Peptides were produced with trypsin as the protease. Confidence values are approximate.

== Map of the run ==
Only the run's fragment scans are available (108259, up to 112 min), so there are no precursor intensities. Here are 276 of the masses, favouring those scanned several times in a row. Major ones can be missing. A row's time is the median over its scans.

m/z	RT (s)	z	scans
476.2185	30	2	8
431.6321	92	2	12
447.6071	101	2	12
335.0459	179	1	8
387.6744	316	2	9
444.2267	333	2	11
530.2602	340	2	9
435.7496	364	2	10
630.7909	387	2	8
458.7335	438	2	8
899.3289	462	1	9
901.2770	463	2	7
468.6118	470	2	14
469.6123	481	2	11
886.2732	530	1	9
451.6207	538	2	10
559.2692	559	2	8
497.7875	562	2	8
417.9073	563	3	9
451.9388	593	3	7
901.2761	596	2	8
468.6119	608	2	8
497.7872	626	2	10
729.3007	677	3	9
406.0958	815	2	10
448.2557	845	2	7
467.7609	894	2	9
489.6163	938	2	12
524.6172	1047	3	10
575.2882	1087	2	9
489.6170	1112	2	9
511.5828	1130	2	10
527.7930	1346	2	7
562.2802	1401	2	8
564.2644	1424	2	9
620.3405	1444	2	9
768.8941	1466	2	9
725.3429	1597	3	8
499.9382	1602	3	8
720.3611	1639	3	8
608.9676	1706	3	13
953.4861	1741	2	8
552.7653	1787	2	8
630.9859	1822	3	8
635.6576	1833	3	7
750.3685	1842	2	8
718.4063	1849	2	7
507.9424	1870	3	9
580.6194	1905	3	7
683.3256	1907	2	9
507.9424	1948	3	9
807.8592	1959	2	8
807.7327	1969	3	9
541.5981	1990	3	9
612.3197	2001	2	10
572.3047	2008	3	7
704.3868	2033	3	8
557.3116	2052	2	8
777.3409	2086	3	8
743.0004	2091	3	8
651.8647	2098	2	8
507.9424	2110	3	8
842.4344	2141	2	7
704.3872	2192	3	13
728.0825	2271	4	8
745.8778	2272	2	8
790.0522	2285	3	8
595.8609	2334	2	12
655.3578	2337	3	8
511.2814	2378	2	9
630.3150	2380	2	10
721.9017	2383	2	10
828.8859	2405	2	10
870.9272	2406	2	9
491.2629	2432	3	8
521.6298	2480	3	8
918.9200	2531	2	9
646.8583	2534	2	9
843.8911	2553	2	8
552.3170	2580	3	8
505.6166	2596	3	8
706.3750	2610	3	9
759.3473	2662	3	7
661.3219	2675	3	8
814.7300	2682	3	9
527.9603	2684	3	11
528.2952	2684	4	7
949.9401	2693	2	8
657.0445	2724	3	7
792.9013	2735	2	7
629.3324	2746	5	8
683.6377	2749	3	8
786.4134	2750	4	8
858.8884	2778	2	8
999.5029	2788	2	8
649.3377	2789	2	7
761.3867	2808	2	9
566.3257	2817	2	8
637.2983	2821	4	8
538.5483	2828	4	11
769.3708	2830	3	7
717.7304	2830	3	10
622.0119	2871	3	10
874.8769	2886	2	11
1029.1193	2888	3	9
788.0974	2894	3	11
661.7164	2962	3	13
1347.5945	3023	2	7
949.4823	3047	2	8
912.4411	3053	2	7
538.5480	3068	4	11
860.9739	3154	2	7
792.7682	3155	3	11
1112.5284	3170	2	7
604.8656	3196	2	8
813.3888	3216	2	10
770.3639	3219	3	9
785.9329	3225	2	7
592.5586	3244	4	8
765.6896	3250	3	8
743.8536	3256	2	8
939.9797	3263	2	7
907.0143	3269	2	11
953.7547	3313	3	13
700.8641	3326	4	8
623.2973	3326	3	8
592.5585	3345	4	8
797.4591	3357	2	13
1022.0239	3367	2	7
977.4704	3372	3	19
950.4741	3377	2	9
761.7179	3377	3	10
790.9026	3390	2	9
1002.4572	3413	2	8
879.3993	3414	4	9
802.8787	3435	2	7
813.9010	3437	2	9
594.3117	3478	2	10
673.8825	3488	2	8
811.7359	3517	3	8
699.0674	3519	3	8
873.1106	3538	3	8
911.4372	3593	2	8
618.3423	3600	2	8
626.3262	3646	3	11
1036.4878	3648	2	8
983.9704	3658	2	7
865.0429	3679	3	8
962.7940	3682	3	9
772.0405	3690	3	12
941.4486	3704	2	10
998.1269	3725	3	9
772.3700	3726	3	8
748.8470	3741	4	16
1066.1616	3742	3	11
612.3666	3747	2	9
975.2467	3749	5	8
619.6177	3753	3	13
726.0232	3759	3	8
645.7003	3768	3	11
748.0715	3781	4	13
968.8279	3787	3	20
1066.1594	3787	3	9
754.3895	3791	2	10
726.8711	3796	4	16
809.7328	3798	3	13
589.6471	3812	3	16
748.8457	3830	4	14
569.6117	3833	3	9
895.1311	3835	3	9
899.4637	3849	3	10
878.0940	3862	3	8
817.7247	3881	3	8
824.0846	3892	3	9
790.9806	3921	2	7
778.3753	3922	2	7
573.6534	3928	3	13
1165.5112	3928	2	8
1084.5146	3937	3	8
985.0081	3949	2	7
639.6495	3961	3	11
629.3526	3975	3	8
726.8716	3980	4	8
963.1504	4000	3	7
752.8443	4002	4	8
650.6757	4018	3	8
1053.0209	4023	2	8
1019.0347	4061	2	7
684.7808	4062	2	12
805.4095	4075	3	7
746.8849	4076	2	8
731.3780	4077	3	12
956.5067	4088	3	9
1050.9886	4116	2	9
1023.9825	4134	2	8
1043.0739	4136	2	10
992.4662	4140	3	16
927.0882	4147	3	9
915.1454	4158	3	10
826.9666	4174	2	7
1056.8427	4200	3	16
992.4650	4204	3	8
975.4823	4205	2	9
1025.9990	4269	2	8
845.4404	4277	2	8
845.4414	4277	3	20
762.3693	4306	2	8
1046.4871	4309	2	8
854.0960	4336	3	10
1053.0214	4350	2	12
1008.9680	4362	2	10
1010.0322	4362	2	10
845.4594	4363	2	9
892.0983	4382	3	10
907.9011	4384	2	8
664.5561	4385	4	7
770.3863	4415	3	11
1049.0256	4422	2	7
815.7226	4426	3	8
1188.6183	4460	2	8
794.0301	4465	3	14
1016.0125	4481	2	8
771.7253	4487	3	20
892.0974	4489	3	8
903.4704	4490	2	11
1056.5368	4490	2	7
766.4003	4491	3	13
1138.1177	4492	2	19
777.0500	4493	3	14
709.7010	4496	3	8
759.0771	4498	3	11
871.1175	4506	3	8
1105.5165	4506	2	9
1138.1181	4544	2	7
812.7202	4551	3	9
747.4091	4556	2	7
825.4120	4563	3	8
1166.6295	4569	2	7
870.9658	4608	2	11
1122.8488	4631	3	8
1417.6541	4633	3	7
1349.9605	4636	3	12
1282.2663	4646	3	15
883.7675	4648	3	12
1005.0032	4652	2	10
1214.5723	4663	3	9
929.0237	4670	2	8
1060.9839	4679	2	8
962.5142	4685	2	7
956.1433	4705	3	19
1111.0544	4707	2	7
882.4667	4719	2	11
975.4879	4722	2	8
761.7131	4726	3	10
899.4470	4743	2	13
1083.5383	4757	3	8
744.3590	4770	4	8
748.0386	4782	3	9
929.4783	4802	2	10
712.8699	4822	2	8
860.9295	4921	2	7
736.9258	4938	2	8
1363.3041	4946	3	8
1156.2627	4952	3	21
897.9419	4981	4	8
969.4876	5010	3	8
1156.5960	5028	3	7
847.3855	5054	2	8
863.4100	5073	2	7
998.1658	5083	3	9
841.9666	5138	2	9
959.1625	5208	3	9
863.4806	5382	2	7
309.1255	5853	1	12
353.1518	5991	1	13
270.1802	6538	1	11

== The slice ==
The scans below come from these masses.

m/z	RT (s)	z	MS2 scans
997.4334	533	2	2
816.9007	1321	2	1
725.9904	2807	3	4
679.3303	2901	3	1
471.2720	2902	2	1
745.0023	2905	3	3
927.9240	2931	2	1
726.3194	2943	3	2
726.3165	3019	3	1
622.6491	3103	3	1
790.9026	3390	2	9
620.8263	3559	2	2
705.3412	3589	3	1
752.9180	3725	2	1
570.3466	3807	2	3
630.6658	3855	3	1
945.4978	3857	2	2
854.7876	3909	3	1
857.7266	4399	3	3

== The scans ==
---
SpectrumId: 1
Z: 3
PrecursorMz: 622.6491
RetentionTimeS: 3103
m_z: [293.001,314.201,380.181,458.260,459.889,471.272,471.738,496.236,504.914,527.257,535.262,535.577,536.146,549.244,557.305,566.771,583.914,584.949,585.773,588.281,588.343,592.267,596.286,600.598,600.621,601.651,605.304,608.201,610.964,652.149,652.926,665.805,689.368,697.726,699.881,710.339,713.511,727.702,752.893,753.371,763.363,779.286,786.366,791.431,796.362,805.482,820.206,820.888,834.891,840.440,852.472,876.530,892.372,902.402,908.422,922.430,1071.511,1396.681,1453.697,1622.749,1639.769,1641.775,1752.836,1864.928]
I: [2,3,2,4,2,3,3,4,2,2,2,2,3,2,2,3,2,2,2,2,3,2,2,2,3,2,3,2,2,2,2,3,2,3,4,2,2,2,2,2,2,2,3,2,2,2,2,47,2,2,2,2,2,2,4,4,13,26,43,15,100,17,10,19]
Ion assignments: 786.366 [y7+] | 471.738 [y8++ +R] | 1071.511 [y9+ +E] | 1396.681 [y12+ +PLD] | 1453.697 [y13+ +G] | 1639.769 [y14+ +W] | 1752.836 [y15+ +L] | 527.257 [y9-H2O++] | 1622.749 [y14-NH3+]
Proposed peptides:
* LLWGPLDERPDENGVR	0.40
* something unlisted	0.60

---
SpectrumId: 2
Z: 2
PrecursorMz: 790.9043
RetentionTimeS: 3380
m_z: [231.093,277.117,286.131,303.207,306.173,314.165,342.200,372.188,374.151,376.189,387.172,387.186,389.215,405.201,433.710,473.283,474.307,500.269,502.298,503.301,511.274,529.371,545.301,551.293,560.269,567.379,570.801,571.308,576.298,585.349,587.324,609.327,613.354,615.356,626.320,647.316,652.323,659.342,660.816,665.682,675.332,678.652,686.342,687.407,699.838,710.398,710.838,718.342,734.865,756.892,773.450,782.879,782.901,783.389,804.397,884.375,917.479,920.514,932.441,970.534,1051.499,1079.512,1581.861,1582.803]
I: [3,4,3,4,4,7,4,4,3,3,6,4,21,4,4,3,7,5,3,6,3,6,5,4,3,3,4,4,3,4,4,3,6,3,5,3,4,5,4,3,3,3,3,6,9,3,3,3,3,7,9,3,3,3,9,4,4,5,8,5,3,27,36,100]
Ion assignments: -
Proposed peptides: none found

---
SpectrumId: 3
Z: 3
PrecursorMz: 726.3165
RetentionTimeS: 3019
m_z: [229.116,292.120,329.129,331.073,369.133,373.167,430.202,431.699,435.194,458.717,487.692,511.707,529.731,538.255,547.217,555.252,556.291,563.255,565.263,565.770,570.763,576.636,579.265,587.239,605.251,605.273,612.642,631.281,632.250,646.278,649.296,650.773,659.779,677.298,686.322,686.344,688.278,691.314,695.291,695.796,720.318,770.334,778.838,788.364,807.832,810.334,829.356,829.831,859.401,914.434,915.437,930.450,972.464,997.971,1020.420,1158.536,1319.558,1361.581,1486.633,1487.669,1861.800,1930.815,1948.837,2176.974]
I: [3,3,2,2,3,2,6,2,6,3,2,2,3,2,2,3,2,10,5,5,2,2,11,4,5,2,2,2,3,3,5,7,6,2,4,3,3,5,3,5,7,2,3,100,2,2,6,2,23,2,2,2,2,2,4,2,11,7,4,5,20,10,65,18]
Ion assignments: -
Proposed peptides: no confident match

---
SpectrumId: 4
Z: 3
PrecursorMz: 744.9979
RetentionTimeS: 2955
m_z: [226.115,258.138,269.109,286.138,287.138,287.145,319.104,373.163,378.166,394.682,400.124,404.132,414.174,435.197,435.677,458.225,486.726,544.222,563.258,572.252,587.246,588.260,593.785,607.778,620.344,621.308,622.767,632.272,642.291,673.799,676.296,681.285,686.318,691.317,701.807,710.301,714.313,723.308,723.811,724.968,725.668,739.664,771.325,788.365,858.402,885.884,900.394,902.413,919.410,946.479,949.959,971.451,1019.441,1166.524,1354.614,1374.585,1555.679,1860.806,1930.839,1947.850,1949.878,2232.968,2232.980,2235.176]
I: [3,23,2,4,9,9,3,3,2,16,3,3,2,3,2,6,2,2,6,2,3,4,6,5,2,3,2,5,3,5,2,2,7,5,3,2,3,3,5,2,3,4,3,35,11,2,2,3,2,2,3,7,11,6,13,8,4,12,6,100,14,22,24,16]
Ion assignments: 435.197 [y4+] | 563.258 [y5+ +Q] | 691.317 [y6+ +Q] | 788.365 [y7+ +P] | 394.682 [y7++] | 1019.441 [y9+ +C[Carbamidomethyl]A] | 1555.679 [y14+] | 902.413 [y16++ +FT] | 1860.806 [y17+ +G] | 1947.850 [y18+ +S] | 286.138 [b2+ +[Carbamidomethyl]-DI] | 373.163 [b3+ +S] | 971.451 [b9+] | 607.778 [b11++ +GW] | 1374.585 [b12+ +C[Carbamidomethyl]] | 723.308 [b13++ +A] | 1930.839 [y18-NH3+] | 714.313 [b13-H2O++] | 919.410 [b17-H2O++] | 2232.980 [precursor+] | 226.115 [int. PQ] | 723.811 [b13++ M+1]
Proposed peptides:
* [Carbamidomethyl]-DISGFTHGVGWC[Carbamidomethyl]APQQGAC[Carbamidomethyl]K	0.70
* something unlisted	0.30

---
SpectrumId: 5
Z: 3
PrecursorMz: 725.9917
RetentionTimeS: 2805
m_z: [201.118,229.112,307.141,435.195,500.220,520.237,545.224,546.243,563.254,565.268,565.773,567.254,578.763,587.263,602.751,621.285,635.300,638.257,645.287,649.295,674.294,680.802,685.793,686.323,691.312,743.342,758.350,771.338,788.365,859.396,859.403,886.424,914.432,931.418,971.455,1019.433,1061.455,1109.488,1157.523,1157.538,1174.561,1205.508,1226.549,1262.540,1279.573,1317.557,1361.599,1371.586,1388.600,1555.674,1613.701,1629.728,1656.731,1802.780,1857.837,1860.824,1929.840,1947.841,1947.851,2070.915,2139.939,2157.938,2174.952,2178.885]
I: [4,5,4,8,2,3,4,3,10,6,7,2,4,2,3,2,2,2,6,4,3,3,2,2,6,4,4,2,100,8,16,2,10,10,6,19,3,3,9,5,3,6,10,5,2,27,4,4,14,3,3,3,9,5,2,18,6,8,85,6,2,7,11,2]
Ion assignments: 307.141 [y2+ +C[Carbamidomethyl]K] | 435.195 [y4+ +GA] | 563.254 [y5+ +Q] | 691.312 [y6+ +Q] | 788.365 [y7+ +P] | 859.403 [y8+ +A] | 1019.433 [y9+ +C[Carbamidomethyl]] | 1205.508 [y10+ +W] | 1262.540 [y11+ +G] | 1361.599 [y12+ +V] | 1555.674 [y14+ +HG] | 1656.731 [y15+ +T] | 1860.824 [y17+ +GF] | 1947.851 [y18+ +S] | 520.237 [b5+] | 621.285 [b6+ +T] | 758.350 [b7+ +H] | 914.432 [b9+ +GV] | 971.455 [b10+ +G] | 1157.538 [b11+ +W] | 1317.557 [b12+ +C[Carbamidomethyl]] | 1388.600 [b13+ +A] | 743.342 [b14++ +P] | 1613.701 [b15+ +Q] | 674.294 [y6-NH3+] | 771.338 [y7-NH3+] | 1929.840 [y18-H2O+] | 685.793 [b13-H2O++]
Proposed peptides:
* DISGFTHGVGWC[Carbamidomethyl]APQQGAC[Carbamidomethyl]K	0.99

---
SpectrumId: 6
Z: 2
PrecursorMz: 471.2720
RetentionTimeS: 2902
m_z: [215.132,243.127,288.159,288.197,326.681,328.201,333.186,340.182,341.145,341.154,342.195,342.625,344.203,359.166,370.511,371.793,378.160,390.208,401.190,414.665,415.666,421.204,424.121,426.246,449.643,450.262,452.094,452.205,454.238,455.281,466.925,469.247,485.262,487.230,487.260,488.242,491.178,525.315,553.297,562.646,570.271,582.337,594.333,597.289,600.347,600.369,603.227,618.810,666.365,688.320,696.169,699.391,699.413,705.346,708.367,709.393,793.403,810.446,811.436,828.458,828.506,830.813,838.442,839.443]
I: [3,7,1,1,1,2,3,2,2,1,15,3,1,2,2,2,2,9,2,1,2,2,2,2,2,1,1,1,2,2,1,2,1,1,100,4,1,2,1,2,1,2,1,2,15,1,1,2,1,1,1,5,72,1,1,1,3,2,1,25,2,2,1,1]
Ion assignments: 333.186 [y2+ +WK] | 390.208 [y3+ +G] | 487.260 [y4+ +P] | 600.347 [y5+ +L] | 699.413 [y6+ +V] | 828.458 [y7+ +E] | 243.127 [b2+ +LE] | 342.195 [b3+ +V] | 455.281 [b4+ +L] | 469.247 [y4-H2O+] | 810.446 [y7-H2O+] | 811.436 [y7-NH3+] | 341.154 [int. PGW] | 454.238 [int. LPGW]
Proposed peptides:
* LEVLPGWK	0.99

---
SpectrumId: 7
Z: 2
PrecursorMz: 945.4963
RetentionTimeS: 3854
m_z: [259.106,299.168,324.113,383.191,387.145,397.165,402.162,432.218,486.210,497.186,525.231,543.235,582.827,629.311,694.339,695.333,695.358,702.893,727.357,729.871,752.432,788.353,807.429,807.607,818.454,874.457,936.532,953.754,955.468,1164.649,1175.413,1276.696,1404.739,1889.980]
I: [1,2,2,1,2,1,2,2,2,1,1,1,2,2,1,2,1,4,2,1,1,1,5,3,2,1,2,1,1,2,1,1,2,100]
Ion assignments: 432.218 [y3+ +QER] | 694.339 [y5+ +YV] | 807.429 [y6+ +I] | 1276.696 [y10+] | 702.893 [y12++ +GA] | 752.432 [y13++ +V] | 874.457 [y15++ +DE] | 387.145 [b4+] | 486.210 [b5+ +V] | 543.235 [b6+ +G] | 727.357 [b8+ +AL] | 955.468 [b10+ +ID] | 525.231 [b6-H2O+] | 1889.980 [precursor+]
Proposed peptides:
* AADEVGALIDKIYVQER	0.99

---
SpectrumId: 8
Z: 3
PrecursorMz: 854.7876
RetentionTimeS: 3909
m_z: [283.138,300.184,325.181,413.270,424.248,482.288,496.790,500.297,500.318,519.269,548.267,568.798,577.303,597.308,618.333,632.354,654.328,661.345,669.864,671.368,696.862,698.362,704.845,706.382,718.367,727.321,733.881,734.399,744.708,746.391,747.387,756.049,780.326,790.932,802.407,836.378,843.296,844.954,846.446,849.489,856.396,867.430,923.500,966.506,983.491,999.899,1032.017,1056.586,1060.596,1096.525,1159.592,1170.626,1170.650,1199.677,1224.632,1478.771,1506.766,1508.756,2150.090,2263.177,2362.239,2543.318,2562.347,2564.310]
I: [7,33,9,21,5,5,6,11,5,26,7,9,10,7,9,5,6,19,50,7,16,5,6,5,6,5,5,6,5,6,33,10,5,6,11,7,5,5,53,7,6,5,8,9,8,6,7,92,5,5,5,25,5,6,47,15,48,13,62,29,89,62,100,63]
Ion assignments: 519.269 [y5+] | 618.333 [y6+ +V] | 747.387 [y7+ +E] | 1056.586 [y10+ +PIV] | 1170.626 [y11+ +N] | 669.864 [y13++ +PA] | 733.881 [y15++ +GA] | 966.506 [y19++] | 1032.017 [y20++ +M] | 2150.090 [y21+ +S] | 2263.177 [y22+ +I] | 2362.239 [y23+ +V] | 300.184 [b3+ +TVV] | 413.270 [b4+ +I] | 500.297 [b5+ +S] | 718.367 [b7+ +MS] | 846.446 [b8+ +Q] | 983.491 [b9+ +H] | 577.303 [b11++ +LG] | 1224.632 [b12+ +A] | 661.345 [b13++ +P] | 696.862 [b14++ +A] | 1506.766 [b15+ +N] | 802.407 [b16++ +P] | 482.288 [b5-H2O+] | 568.798 [b11-NH3++] | 1478.771 [a15+] | 2562.347 [precursor+] | 283.138 [int. PAN]
Proposed peptides:
* TVVISMSQHLGAPANPIVEVGDTVK	0.99

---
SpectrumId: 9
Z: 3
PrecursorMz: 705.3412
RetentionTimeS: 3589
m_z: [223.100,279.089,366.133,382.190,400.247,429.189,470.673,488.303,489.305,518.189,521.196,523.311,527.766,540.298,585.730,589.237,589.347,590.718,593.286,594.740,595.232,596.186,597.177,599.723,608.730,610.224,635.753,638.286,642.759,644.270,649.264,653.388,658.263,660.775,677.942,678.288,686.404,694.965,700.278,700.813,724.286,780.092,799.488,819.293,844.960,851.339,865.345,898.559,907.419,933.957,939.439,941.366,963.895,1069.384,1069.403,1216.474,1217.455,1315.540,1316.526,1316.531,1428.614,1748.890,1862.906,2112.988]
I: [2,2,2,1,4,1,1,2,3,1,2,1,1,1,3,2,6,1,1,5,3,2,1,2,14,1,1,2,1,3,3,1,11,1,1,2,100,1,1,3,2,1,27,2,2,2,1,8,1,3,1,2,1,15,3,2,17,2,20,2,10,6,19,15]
Ion assignments: 488.303 [y4+] | 589.347 [y5+ +T] | 686.404 [y6+ +P] | 799.488 [y7+ +L] | 400.247 [y7++] | 898.559 [y8+ +V] | 523.311 [y9++ +F] | 1748.890 [y15+] | 366.133 [b3+ +SYD] | 596.186 [b5+ +DD] | 724.286 [b6+ +K] | 470.673 [b8++ +TD] | 1069.403 [b9+ +E] | 1216.474 [b10+ +F] | 608.730 [b10++] | 1315.540 [b11+ +V] | 658.263 [b11++] | 1428.614 [b12+ +L] | 599.723 [b10-H2O++] | 649.264 [b11-H2O++] | 540.298 [int. PTVIE]
Proposed peptides:
* SYDDDKTDEFVLPTVIEK	0.99

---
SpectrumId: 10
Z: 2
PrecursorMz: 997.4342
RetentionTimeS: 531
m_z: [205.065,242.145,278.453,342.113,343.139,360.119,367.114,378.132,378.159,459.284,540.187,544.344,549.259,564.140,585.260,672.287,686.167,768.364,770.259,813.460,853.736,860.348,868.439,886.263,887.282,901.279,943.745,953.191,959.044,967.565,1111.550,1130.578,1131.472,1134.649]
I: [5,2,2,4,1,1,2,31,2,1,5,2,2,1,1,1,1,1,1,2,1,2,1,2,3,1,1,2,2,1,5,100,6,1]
Ion assignments: -
Proposed peptides: none found

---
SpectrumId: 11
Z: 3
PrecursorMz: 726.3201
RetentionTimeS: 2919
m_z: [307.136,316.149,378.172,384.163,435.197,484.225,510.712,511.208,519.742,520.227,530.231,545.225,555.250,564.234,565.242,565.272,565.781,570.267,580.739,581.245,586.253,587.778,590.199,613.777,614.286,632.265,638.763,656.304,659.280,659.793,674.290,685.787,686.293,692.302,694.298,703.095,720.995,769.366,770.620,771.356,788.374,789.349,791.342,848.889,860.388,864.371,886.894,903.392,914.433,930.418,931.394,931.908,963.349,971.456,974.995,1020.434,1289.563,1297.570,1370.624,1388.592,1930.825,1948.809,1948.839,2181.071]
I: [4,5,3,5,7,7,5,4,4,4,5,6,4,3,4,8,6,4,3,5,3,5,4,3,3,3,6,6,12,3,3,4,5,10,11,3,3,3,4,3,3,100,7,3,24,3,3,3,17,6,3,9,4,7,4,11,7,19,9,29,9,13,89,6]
Against scan 5, this peptide measures about 0.99 Da heavier. Recurring here: that scan's b5+, b9+, b10+, b13+, y2+ and y4+. Moved by the same mass: scan 5's y5+ to 564.234, y6+ to 692.302, y7+ to 789.349, y8+ to 860.388, y9+ to 1020.434.
Ion assignments: 307.136 [y2+ +C[Carbamidomethyl]K] | 378.172 [y3+ +A] | 435.197 [y4+ +G] | 564.234 [y5+ +Q[Deamidated]] | 692.302 [y6+ +Q] | 789.349 [y7+ +P] | 860.388 [y8+ +A] | 1020.434 [y9+ +C[Carbamidomethyl]] | 510.712 [y9++] | 632.265 [y11++ +GW] | 931.394 [y17++] | 1948.839 [y18+ +S] | 316.149 [b3+ +DIS] | 520.227 [b5+ +GF] | 914.433 [b9+] | 971.456 [b10+ +G] | 659.280 [b12++ +WC[Carbamidomethyl]] | 1388.592 [b13+ +A] | 1930.825 [y18-H2O+] | 570.267 [b11-H2O++] | 685.787 [b13-H2O++] | 686.293 [b13-H2O++ M+1]
Proposed peptides:
* DISGFTHGVGWC[Carbamidomethyl]APQQ[Deamidated]GAC[Carbamidomethyl]K	0.85
* DISGFTHGVGWC[Carbamidomethyl]APQ[Deamidated]QGAC[Carbamidomethyl]K	0.10
These differ only in where the modification sits.

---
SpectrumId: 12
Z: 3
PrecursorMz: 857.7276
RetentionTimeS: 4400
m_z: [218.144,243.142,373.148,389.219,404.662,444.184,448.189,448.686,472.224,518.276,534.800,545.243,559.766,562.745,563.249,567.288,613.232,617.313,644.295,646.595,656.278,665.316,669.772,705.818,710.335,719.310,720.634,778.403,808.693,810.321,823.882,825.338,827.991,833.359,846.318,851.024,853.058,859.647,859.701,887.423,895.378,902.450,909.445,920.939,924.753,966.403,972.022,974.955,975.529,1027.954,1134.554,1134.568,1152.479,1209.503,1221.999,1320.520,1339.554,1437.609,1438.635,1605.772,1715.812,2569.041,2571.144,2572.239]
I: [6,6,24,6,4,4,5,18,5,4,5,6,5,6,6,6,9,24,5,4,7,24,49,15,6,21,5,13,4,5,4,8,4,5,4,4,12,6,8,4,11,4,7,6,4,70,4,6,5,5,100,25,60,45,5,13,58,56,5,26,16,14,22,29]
Ion assignments: 218.144 [y2+ +AK] | 389.219 [y4+ +GN] | 665.316 [y6+ +FE] | 778.403 [y7+ +L] | 909.445 [y8+ +M] | 1134.568 [y10+ +PQ] | 617.313 [y11++ +V] | 710.335 [y13++ +GE] | 1605.772 [y14+ +W] | 613.232 [b5+] | 895.378 [b8+ +PNA] | 448.189 [b8++] | 966.403 [b9+ +A] | 1152.479 [b10+ +W] | 1209.503 [b11+ +G] | 669.772 [b12++ +E] | 1437.609 [b13+ +V] | 719.310 [b13++] | 1320.520 [b12-H2O+] | 2571.144 [precursor+] | 373.148 [int. WGE] | 444.184 [int. AWGE]
Proposed peptides:
* HSLC[Carbamidomethyl]DPNAAWGEVPQMLFEGNAK	0.99

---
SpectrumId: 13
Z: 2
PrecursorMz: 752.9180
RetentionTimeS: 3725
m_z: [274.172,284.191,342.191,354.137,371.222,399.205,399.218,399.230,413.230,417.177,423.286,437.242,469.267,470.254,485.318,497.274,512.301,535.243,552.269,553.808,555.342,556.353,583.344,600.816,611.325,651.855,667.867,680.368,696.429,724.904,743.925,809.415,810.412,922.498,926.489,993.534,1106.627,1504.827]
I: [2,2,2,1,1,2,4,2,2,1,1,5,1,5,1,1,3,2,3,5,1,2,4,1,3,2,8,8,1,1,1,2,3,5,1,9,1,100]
Ion assignments: 437.242 [y3+ +YVR] | 552.269 [y4+ +D] | 680.368 [y5+ +K] | 809.415 [y6+ +E] | 922.498 [y7+ +L] | 993.534 [y8+ +A] | 497.274 [y8++] | 1106.627 [y9+ +L] | 553.808 [y9++] | 611.325 [y10++ +D] | 667.867 [y11++ +L] | 399.218 [b4+] | 512.301 [b5+ +L] | 583.344 [b6+ +A] | 696.429 [b7+ +L] | 535.243 [y4-NH3+] | 743.925 [precursor-H2O++] | 1504.827 [precursor+]
Proposed peptides:
* GLLDLALEKDYVR	0.99

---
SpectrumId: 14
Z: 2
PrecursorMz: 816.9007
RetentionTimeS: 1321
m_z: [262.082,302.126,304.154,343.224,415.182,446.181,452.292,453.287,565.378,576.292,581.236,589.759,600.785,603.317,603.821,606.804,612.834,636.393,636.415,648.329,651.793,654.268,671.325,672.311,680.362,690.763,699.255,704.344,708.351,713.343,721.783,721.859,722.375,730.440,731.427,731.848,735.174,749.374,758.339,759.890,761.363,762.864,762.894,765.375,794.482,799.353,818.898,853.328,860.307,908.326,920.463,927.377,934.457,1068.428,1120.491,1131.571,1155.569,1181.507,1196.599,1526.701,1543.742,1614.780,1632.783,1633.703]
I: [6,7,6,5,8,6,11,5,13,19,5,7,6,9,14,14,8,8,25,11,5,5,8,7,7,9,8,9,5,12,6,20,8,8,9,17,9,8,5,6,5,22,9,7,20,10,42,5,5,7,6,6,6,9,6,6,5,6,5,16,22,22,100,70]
Ion assignments: 1068.428 [y11+] | 1181.507 [y12+ +I] | 452.292 [b4+] | 565.378 [b5+ +I] | 636.415 [b6+ +A] | 794.482 [b8+ +GT] | 606.804 [b12++] | 721.859 [b14++ +TE] | 1543.742 [b15+ +T] | 648.329 [b13-H2O++] | 713.343 [b14-NH3++] | 1526.701 [b15-NH3+] | 1632.783 [precursor+]
Proposed peptides:
* RVPVIAGTGSNC[Carbamidomethyl]TETA	0.90

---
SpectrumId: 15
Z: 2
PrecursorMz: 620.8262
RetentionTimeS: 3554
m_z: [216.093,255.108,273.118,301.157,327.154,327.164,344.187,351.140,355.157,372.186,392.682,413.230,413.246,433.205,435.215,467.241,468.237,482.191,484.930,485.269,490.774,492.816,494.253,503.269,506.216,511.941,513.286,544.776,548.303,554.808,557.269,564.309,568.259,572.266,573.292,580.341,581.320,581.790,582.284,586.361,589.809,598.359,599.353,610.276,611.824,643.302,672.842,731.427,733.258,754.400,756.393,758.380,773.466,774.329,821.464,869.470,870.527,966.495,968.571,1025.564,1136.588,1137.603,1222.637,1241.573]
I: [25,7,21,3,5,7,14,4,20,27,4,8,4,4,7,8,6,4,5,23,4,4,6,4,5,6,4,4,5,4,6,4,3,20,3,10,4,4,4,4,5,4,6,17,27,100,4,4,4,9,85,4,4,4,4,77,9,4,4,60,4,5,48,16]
Ion assignments: 572.266 [y4+] | 643.302 [y5+ +A] | 756.393 [y6+ +I] | 869.470 [y7+ +L] | 1025.564 [y9+ +GV] | 513.286 [y9++] | 273.118 [b3+ +NTG] | 372.186 [b4+ +V] | 485.269 [b5+ +L] | 598.359 [b6+ +I] | 554.808 [y10-H2O++] | 255.108 [b3-H2O+] | 355.157 [b4-NH3+] | 468.237 [b5-NH3+] | 580.341 [b6-H2O+] | 581.320 [b6-NH3+] | 611.824 [precursor-H2O++]
Proposed peptides:
* NTGVLIADYFK	0.99

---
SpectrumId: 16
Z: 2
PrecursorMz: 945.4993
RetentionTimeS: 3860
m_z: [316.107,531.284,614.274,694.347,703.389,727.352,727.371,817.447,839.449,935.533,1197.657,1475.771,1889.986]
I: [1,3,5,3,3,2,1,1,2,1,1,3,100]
Ion assignments: 531.284 [y4+] | 694.347 [y5+ +Y] | 935.533 [y7+ +KI] | 614.274 [b7+] | 727.352 [b8+ +L] | 1889.986 [precursor+]
Proposed peptides:
* AADEVGALIDKIYVQER	0.90

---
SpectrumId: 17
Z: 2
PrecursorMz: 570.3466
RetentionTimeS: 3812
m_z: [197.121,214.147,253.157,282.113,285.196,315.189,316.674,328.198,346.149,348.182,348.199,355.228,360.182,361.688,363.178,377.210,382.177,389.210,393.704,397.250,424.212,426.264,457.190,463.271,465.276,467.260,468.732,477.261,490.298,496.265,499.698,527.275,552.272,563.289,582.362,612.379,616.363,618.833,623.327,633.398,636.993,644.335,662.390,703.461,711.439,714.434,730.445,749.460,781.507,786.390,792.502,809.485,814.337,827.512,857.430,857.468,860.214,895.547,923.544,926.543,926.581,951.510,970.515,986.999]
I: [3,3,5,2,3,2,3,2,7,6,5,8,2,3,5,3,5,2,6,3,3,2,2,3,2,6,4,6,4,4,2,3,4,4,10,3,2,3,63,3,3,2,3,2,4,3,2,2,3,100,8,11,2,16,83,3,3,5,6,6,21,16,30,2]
Ion assignments: 348.199 [y3+ +MVV] | 714.434 [y6+ +RPL] | 827.512 [y7+ +L] | 926.581 [y8+ +V] | 426.264 [b4+] | 582.362 [b5+ +R] | 792.502 [b7+ +PL] | 923.544 [b8+ +M] | 662.390 [b6-NH3+] | 285.196 [a3+] | 895.547 [a8+]
Proposed peptides:
* NVVLRPLMVV	0.80
* something unlisted	0.20

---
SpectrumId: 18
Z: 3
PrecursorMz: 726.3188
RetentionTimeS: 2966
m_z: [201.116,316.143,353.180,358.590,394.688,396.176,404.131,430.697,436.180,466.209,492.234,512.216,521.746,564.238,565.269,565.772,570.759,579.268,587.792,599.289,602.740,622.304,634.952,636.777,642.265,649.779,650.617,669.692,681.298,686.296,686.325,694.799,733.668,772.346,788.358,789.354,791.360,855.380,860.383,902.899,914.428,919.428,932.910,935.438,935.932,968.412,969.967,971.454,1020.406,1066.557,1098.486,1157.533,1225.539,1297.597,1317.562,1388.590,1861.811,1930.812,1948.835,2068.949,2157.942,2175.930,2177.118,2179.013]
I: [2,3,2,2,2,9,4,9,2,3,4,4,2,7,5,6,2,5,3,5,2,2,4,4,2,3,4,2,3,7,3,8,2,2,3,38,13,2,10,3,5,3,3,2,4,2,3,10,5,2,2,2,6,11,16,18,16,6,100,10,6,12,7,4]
Ion assignments: 564.238 [y5+] | 789.354 [y7+ +PQ] | 860.383 [y8+ +A] | 430.697 [y8++] | 1020.406 [y9+ +C[Carbamidomethyl]] | 902.899 [y16++] | 1861.811 [y17+ +G] | 1948.835 [y18+ +S] | 316.143 [b3+ +DIS] | 914.428 [b9+] | 971.454 [b10+ +G] | 1157.533 [b11+ +W] | 579.268 [b11++] | 1317.562 [b12+ +C[Carbamidomethyl]] | 1388.590 [b13+ +A] | 694.799 [b13++] | 1930.812 [y18-H2O+]
Proposed peptides:
* DISGFTHGVGWC[Carbamidomethyl]APQQ[Deamidated]GAC[Carbamidomethyl]K	0.40
* something unlisted	0.60

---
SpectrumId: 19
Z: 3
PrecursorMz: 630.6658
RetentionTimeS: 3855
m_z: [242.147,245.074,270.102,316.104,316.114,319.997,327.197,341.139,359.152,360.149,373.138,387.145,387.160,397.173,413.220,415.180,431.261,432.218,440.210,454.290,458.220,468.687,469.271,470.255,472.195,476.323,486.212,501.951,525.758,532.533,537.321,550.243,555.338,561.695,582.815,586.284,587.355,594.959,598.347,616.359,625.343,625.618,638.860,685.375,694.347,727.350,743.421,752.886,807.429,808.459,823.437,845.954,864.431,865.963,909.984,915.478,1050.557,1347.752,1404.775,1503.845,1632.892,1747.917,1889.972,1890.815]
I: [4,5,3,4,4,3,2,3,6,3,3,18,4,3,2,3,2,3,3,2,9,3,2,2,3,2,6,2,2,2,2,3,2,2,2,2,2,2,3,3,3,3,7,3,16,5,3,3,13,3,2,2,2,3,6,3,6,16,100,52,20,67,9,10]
Same neutral mass as scan 7, at another charge and at about the same time. Shared peaks include that scan's b4+, b5+, b8+, y3+, y5+ and y6+.
Ion assignments: 432.218 [y3+ +QER] | 694.347 [y5+ +YV] | 807.429 [y6+ +I] | 1050.557 [y8+ +DK] | 638.860 [y10++ +LI] | 1347.752 [y11+ +A] | 1404.775 [y12+ +G] | 1503.845 [y13+ +V] | 1632.892 [y14+ +E] | 1747.917 [y15+ +D] | 909.984 [y16++ +A] | 387.145 [b4+] | 486.212 [b5+ +V] | 727.350 [b8+ +GAL] | 743.421 [y13-H2O++] | 865.963 [y15-NH3++] | 359.152 [a4+] | 458.220 [a5+] | 1889.972 [precursor+] | 242.147 [int. GAL] | 245.074 [int. DE] | 316.114 [int. ADE] | 415.180 [int. ADEV]
Proposed peptides:
* AADEVGALIDKIYVQER	0.99

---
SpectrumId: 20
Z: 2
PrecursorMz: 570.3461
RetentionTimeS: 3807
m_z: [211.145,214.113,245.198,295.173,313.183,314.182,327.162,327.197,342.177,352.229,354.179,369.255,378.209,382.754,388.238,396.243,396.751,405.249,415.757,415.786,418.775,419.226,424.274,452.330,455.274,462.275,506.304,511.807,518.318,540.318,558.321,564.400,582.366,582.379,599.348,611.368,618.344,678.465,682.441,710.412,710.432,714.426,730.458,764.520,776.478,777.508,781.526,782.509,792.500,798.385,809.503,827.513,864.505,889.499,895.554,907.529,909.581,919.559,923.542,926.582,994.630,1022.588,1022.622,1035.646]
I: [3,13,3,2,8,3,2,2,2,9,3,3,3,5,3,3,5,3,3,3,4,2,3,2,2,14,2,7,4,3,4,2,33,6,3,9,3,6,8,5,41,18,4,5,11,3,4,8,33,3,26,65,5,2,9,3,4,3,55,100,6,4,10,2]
Ion assignments: 558.321 [y5+] | 714.426 [y6+ +R] | 827.513 [y7+ +L] | 926.582 [y8+ +V] | 214.113 [b2+ +NV] | 313.183 [b3+ +V] | 582.379 [b5+ +LR] | 792.500 [b7+ +PL] | 396.751 [b7++] | 923.542 [b8+ +M] | 462.275 [b8++] | 1022.622 [b9+ +V] | 511.807 [b9++] | 455.274 [y8-NH3++] | 295.173 [b3-H2O+] | 388.238 [b7-NH3++] | 369.255 [int. VLR]
Proposed peptides:
* NVVLRPLMVV	0.99

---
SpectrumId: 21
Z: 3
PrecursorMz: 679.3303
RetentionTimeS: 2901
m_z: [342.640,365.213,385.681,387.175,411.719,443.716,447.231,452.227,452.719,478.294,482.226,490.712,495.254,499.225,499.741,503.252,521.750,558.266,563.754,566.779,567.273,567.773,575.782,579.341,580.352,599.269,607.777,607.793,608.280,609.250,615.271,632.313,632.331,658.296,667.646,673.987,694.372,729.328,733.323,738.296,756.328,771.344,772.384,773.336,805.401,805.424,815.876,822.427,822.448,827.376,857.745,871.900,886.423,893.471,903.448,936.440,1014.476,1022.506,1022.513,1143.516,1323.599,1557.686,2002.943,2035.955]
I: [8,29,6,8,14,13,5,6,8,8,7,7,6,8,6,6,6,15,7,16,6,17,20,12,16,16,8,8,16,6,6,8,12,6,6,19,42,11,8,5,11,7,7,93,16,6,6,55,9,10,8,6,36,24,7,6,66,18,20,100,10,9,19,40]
Ion assignments: 365.213 [y3+ +AFK] | 478.294 [y4+ +L] | 579.341 [y5+ +T] | 694.372 [y6+ +D] | 822.427 [y7+ +Q] | 411.719 [y7++] | 893.471 [y8+ +A] | 447.231 [y8++] | 1022.513 [y9+ +E] | 575.782 [y10++ +Q] | 632.331 [y11++ +L] | 615.271 [b6+] | 773.336 [b8+ +SA] | 387.175 [b8++] | 886.423 [b9+ +L] | 443.716 [b9++] | 1014.476 [b10+ +Q] | 1143.516 [b11+ +E] | 607.793 [b12++ +A] | 729.328 [b14++ +QD] | 871.900 [b17++ +TLA] | 805.401 [y7-NH3+] | 503.252 [y9-NH3++] | 566.779 [y10-H2O++] | 567.273 [y10-NH3++] | 756.328 [b8-NH3+] | 499.225 [b10-NH3++] | 563.754 [b11-NH3++] | 599.269 [b12-NH3++] | 771.344 [b15-NH3++] | 827.376 [b16-H2O++] | 936.440 [b18-H2O++]
Proposed peptides:
* NGADKESALQEAQDTLAFK	0.99

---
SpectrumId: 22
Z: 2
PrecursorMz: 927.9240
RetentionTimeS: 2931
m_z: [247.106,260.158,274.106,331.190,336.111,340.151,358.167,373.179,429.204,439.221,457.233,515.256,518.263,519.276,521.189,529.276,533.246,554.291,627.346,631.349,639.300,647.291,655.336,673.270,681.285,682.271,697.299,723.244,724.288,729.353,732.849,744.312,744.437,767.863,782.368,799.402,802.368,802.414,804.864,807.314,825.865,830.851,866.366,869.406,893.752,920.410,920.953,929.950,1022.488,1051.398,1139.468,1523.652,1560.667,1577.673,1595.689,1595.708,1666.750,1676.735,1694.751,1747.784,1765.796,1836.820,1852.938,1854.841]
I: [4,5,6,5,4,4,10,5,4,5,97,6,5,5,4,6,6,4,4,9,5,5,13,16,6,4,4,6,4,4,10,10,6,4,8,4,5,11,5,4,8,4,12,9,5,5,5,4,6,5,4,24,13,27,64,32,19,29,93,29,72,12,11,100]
Ion assignments: 260.158 [y3+ +VAA] | 331.190 [y4+ +A] | 533.246 [y6+ +SD] | 647.291 [y7+ +N] | 358.167 [b3+ +DNK] | 457.233 [b4+ +V] | 554.291 [b5+ +P] | 655.336 [b6+ +T] | 802.414 [b7+ +F] | 1022.488 [b9+ +GY] | 1595.689 [b15+] | 1694.751 [b16+ +V] | 1765.796 [b17+ +A] | 804.864 [y16-NH3++] | 439.221 [b4-H2O+] | 1577.673 [b15-H2O+] | 1676.735 [b16-H2O+] | 1747.784 [b17-H2O+] | 627.346 [a6+] | 1666.750 [a16+] | 1854.841 [precursor+] | 681.285 [int. PTFGYD]
Proposed peptides:
* DNKVPTFGYDANSDAVAA	0.99

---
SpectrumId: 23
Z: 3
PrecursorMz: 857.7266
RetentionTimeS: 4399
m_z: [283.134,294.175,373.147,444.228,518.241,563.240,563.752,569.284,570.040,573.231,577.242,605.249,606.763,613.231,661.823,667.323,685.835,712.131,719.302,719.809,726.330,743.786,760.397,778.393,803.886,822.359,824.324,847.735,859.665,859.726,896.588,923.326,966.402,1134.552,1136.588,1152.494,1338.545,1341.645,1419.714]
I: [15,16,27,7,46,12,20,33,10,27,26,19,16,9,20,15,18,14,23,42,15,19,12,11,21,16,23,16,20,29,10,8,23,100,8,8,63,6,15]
Same precursor as scan 12 and at about the same time. The peaks in common include that scan's b5+, b9+, b10+, b13++, y7+ and y10+.
Ion assignments: 778.393 [y7+] | 1134.552 [y10+ +PQM] | 1419.714 [y13+ +GEV] | 613.231 [b5+] | 824.324 [b7+ +PN] | 966.402 [b9+ +AA] | 1152.494 [b10+ +W] | 605.249 [b11++ +G] | 1338.545 [b12+ +E] | 719.302 [b13++ +V] | 760.397 [y7-H2O+] | 373.147 [int. WGE]
Proposed peptides:
* HSLC[Carbamidomethyl]DPNAAWGEVPQMLFEGNAK	0.90

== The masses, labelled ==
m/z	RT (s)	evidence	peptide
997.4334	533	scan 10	not assigned
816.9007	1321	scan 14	RVPVIAGTGSNC[Carbamidomethyl]TETA
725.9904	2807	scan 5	DISGFTHGVGWC[Carbamidomethyl]APQQGAC[Carbamidomethyl]K
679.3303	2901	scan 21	NGADKESALQEAQDTLAFK
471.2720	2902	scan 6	LEVLPGWK
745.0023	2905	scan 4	[Carbamidomethyl]-DISGFTHGVGWC[Carbamidomethyl]APQQGAC[Carbamidomethyl]K (uncertain)
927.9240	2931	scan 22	DNKVPTFGYDANSDAVAA
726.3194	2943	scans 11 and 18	DISGFTHGVGWC[Carbamidomethyl]APQQ[Deamidated]GAC[Carbamidomethyl]K (site uncertain)
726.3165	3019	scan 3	not assigned
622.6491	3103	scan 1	LLWGPLDERPDENGVR (only a guess)
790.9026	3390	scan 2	not assigned
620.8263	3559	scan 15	NTGVLIADYFK
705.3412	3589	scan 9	SYDDDKTDEFVLPTVIEK
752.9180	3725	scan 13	GLLDLALEKDYVR
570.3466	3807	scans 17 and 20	NVVLRPLMVV
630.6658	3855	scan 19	AADEVGALIDKIYVQER
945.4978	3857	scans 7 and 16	AADEVGALIDKIYVQER
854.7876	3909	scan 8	TVVISMSQHLGAPANPIVEVGDTVK
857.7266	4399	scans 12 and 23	HSLC[Carbamidomethyl]DPNAAWGEVPQMLFEGNAK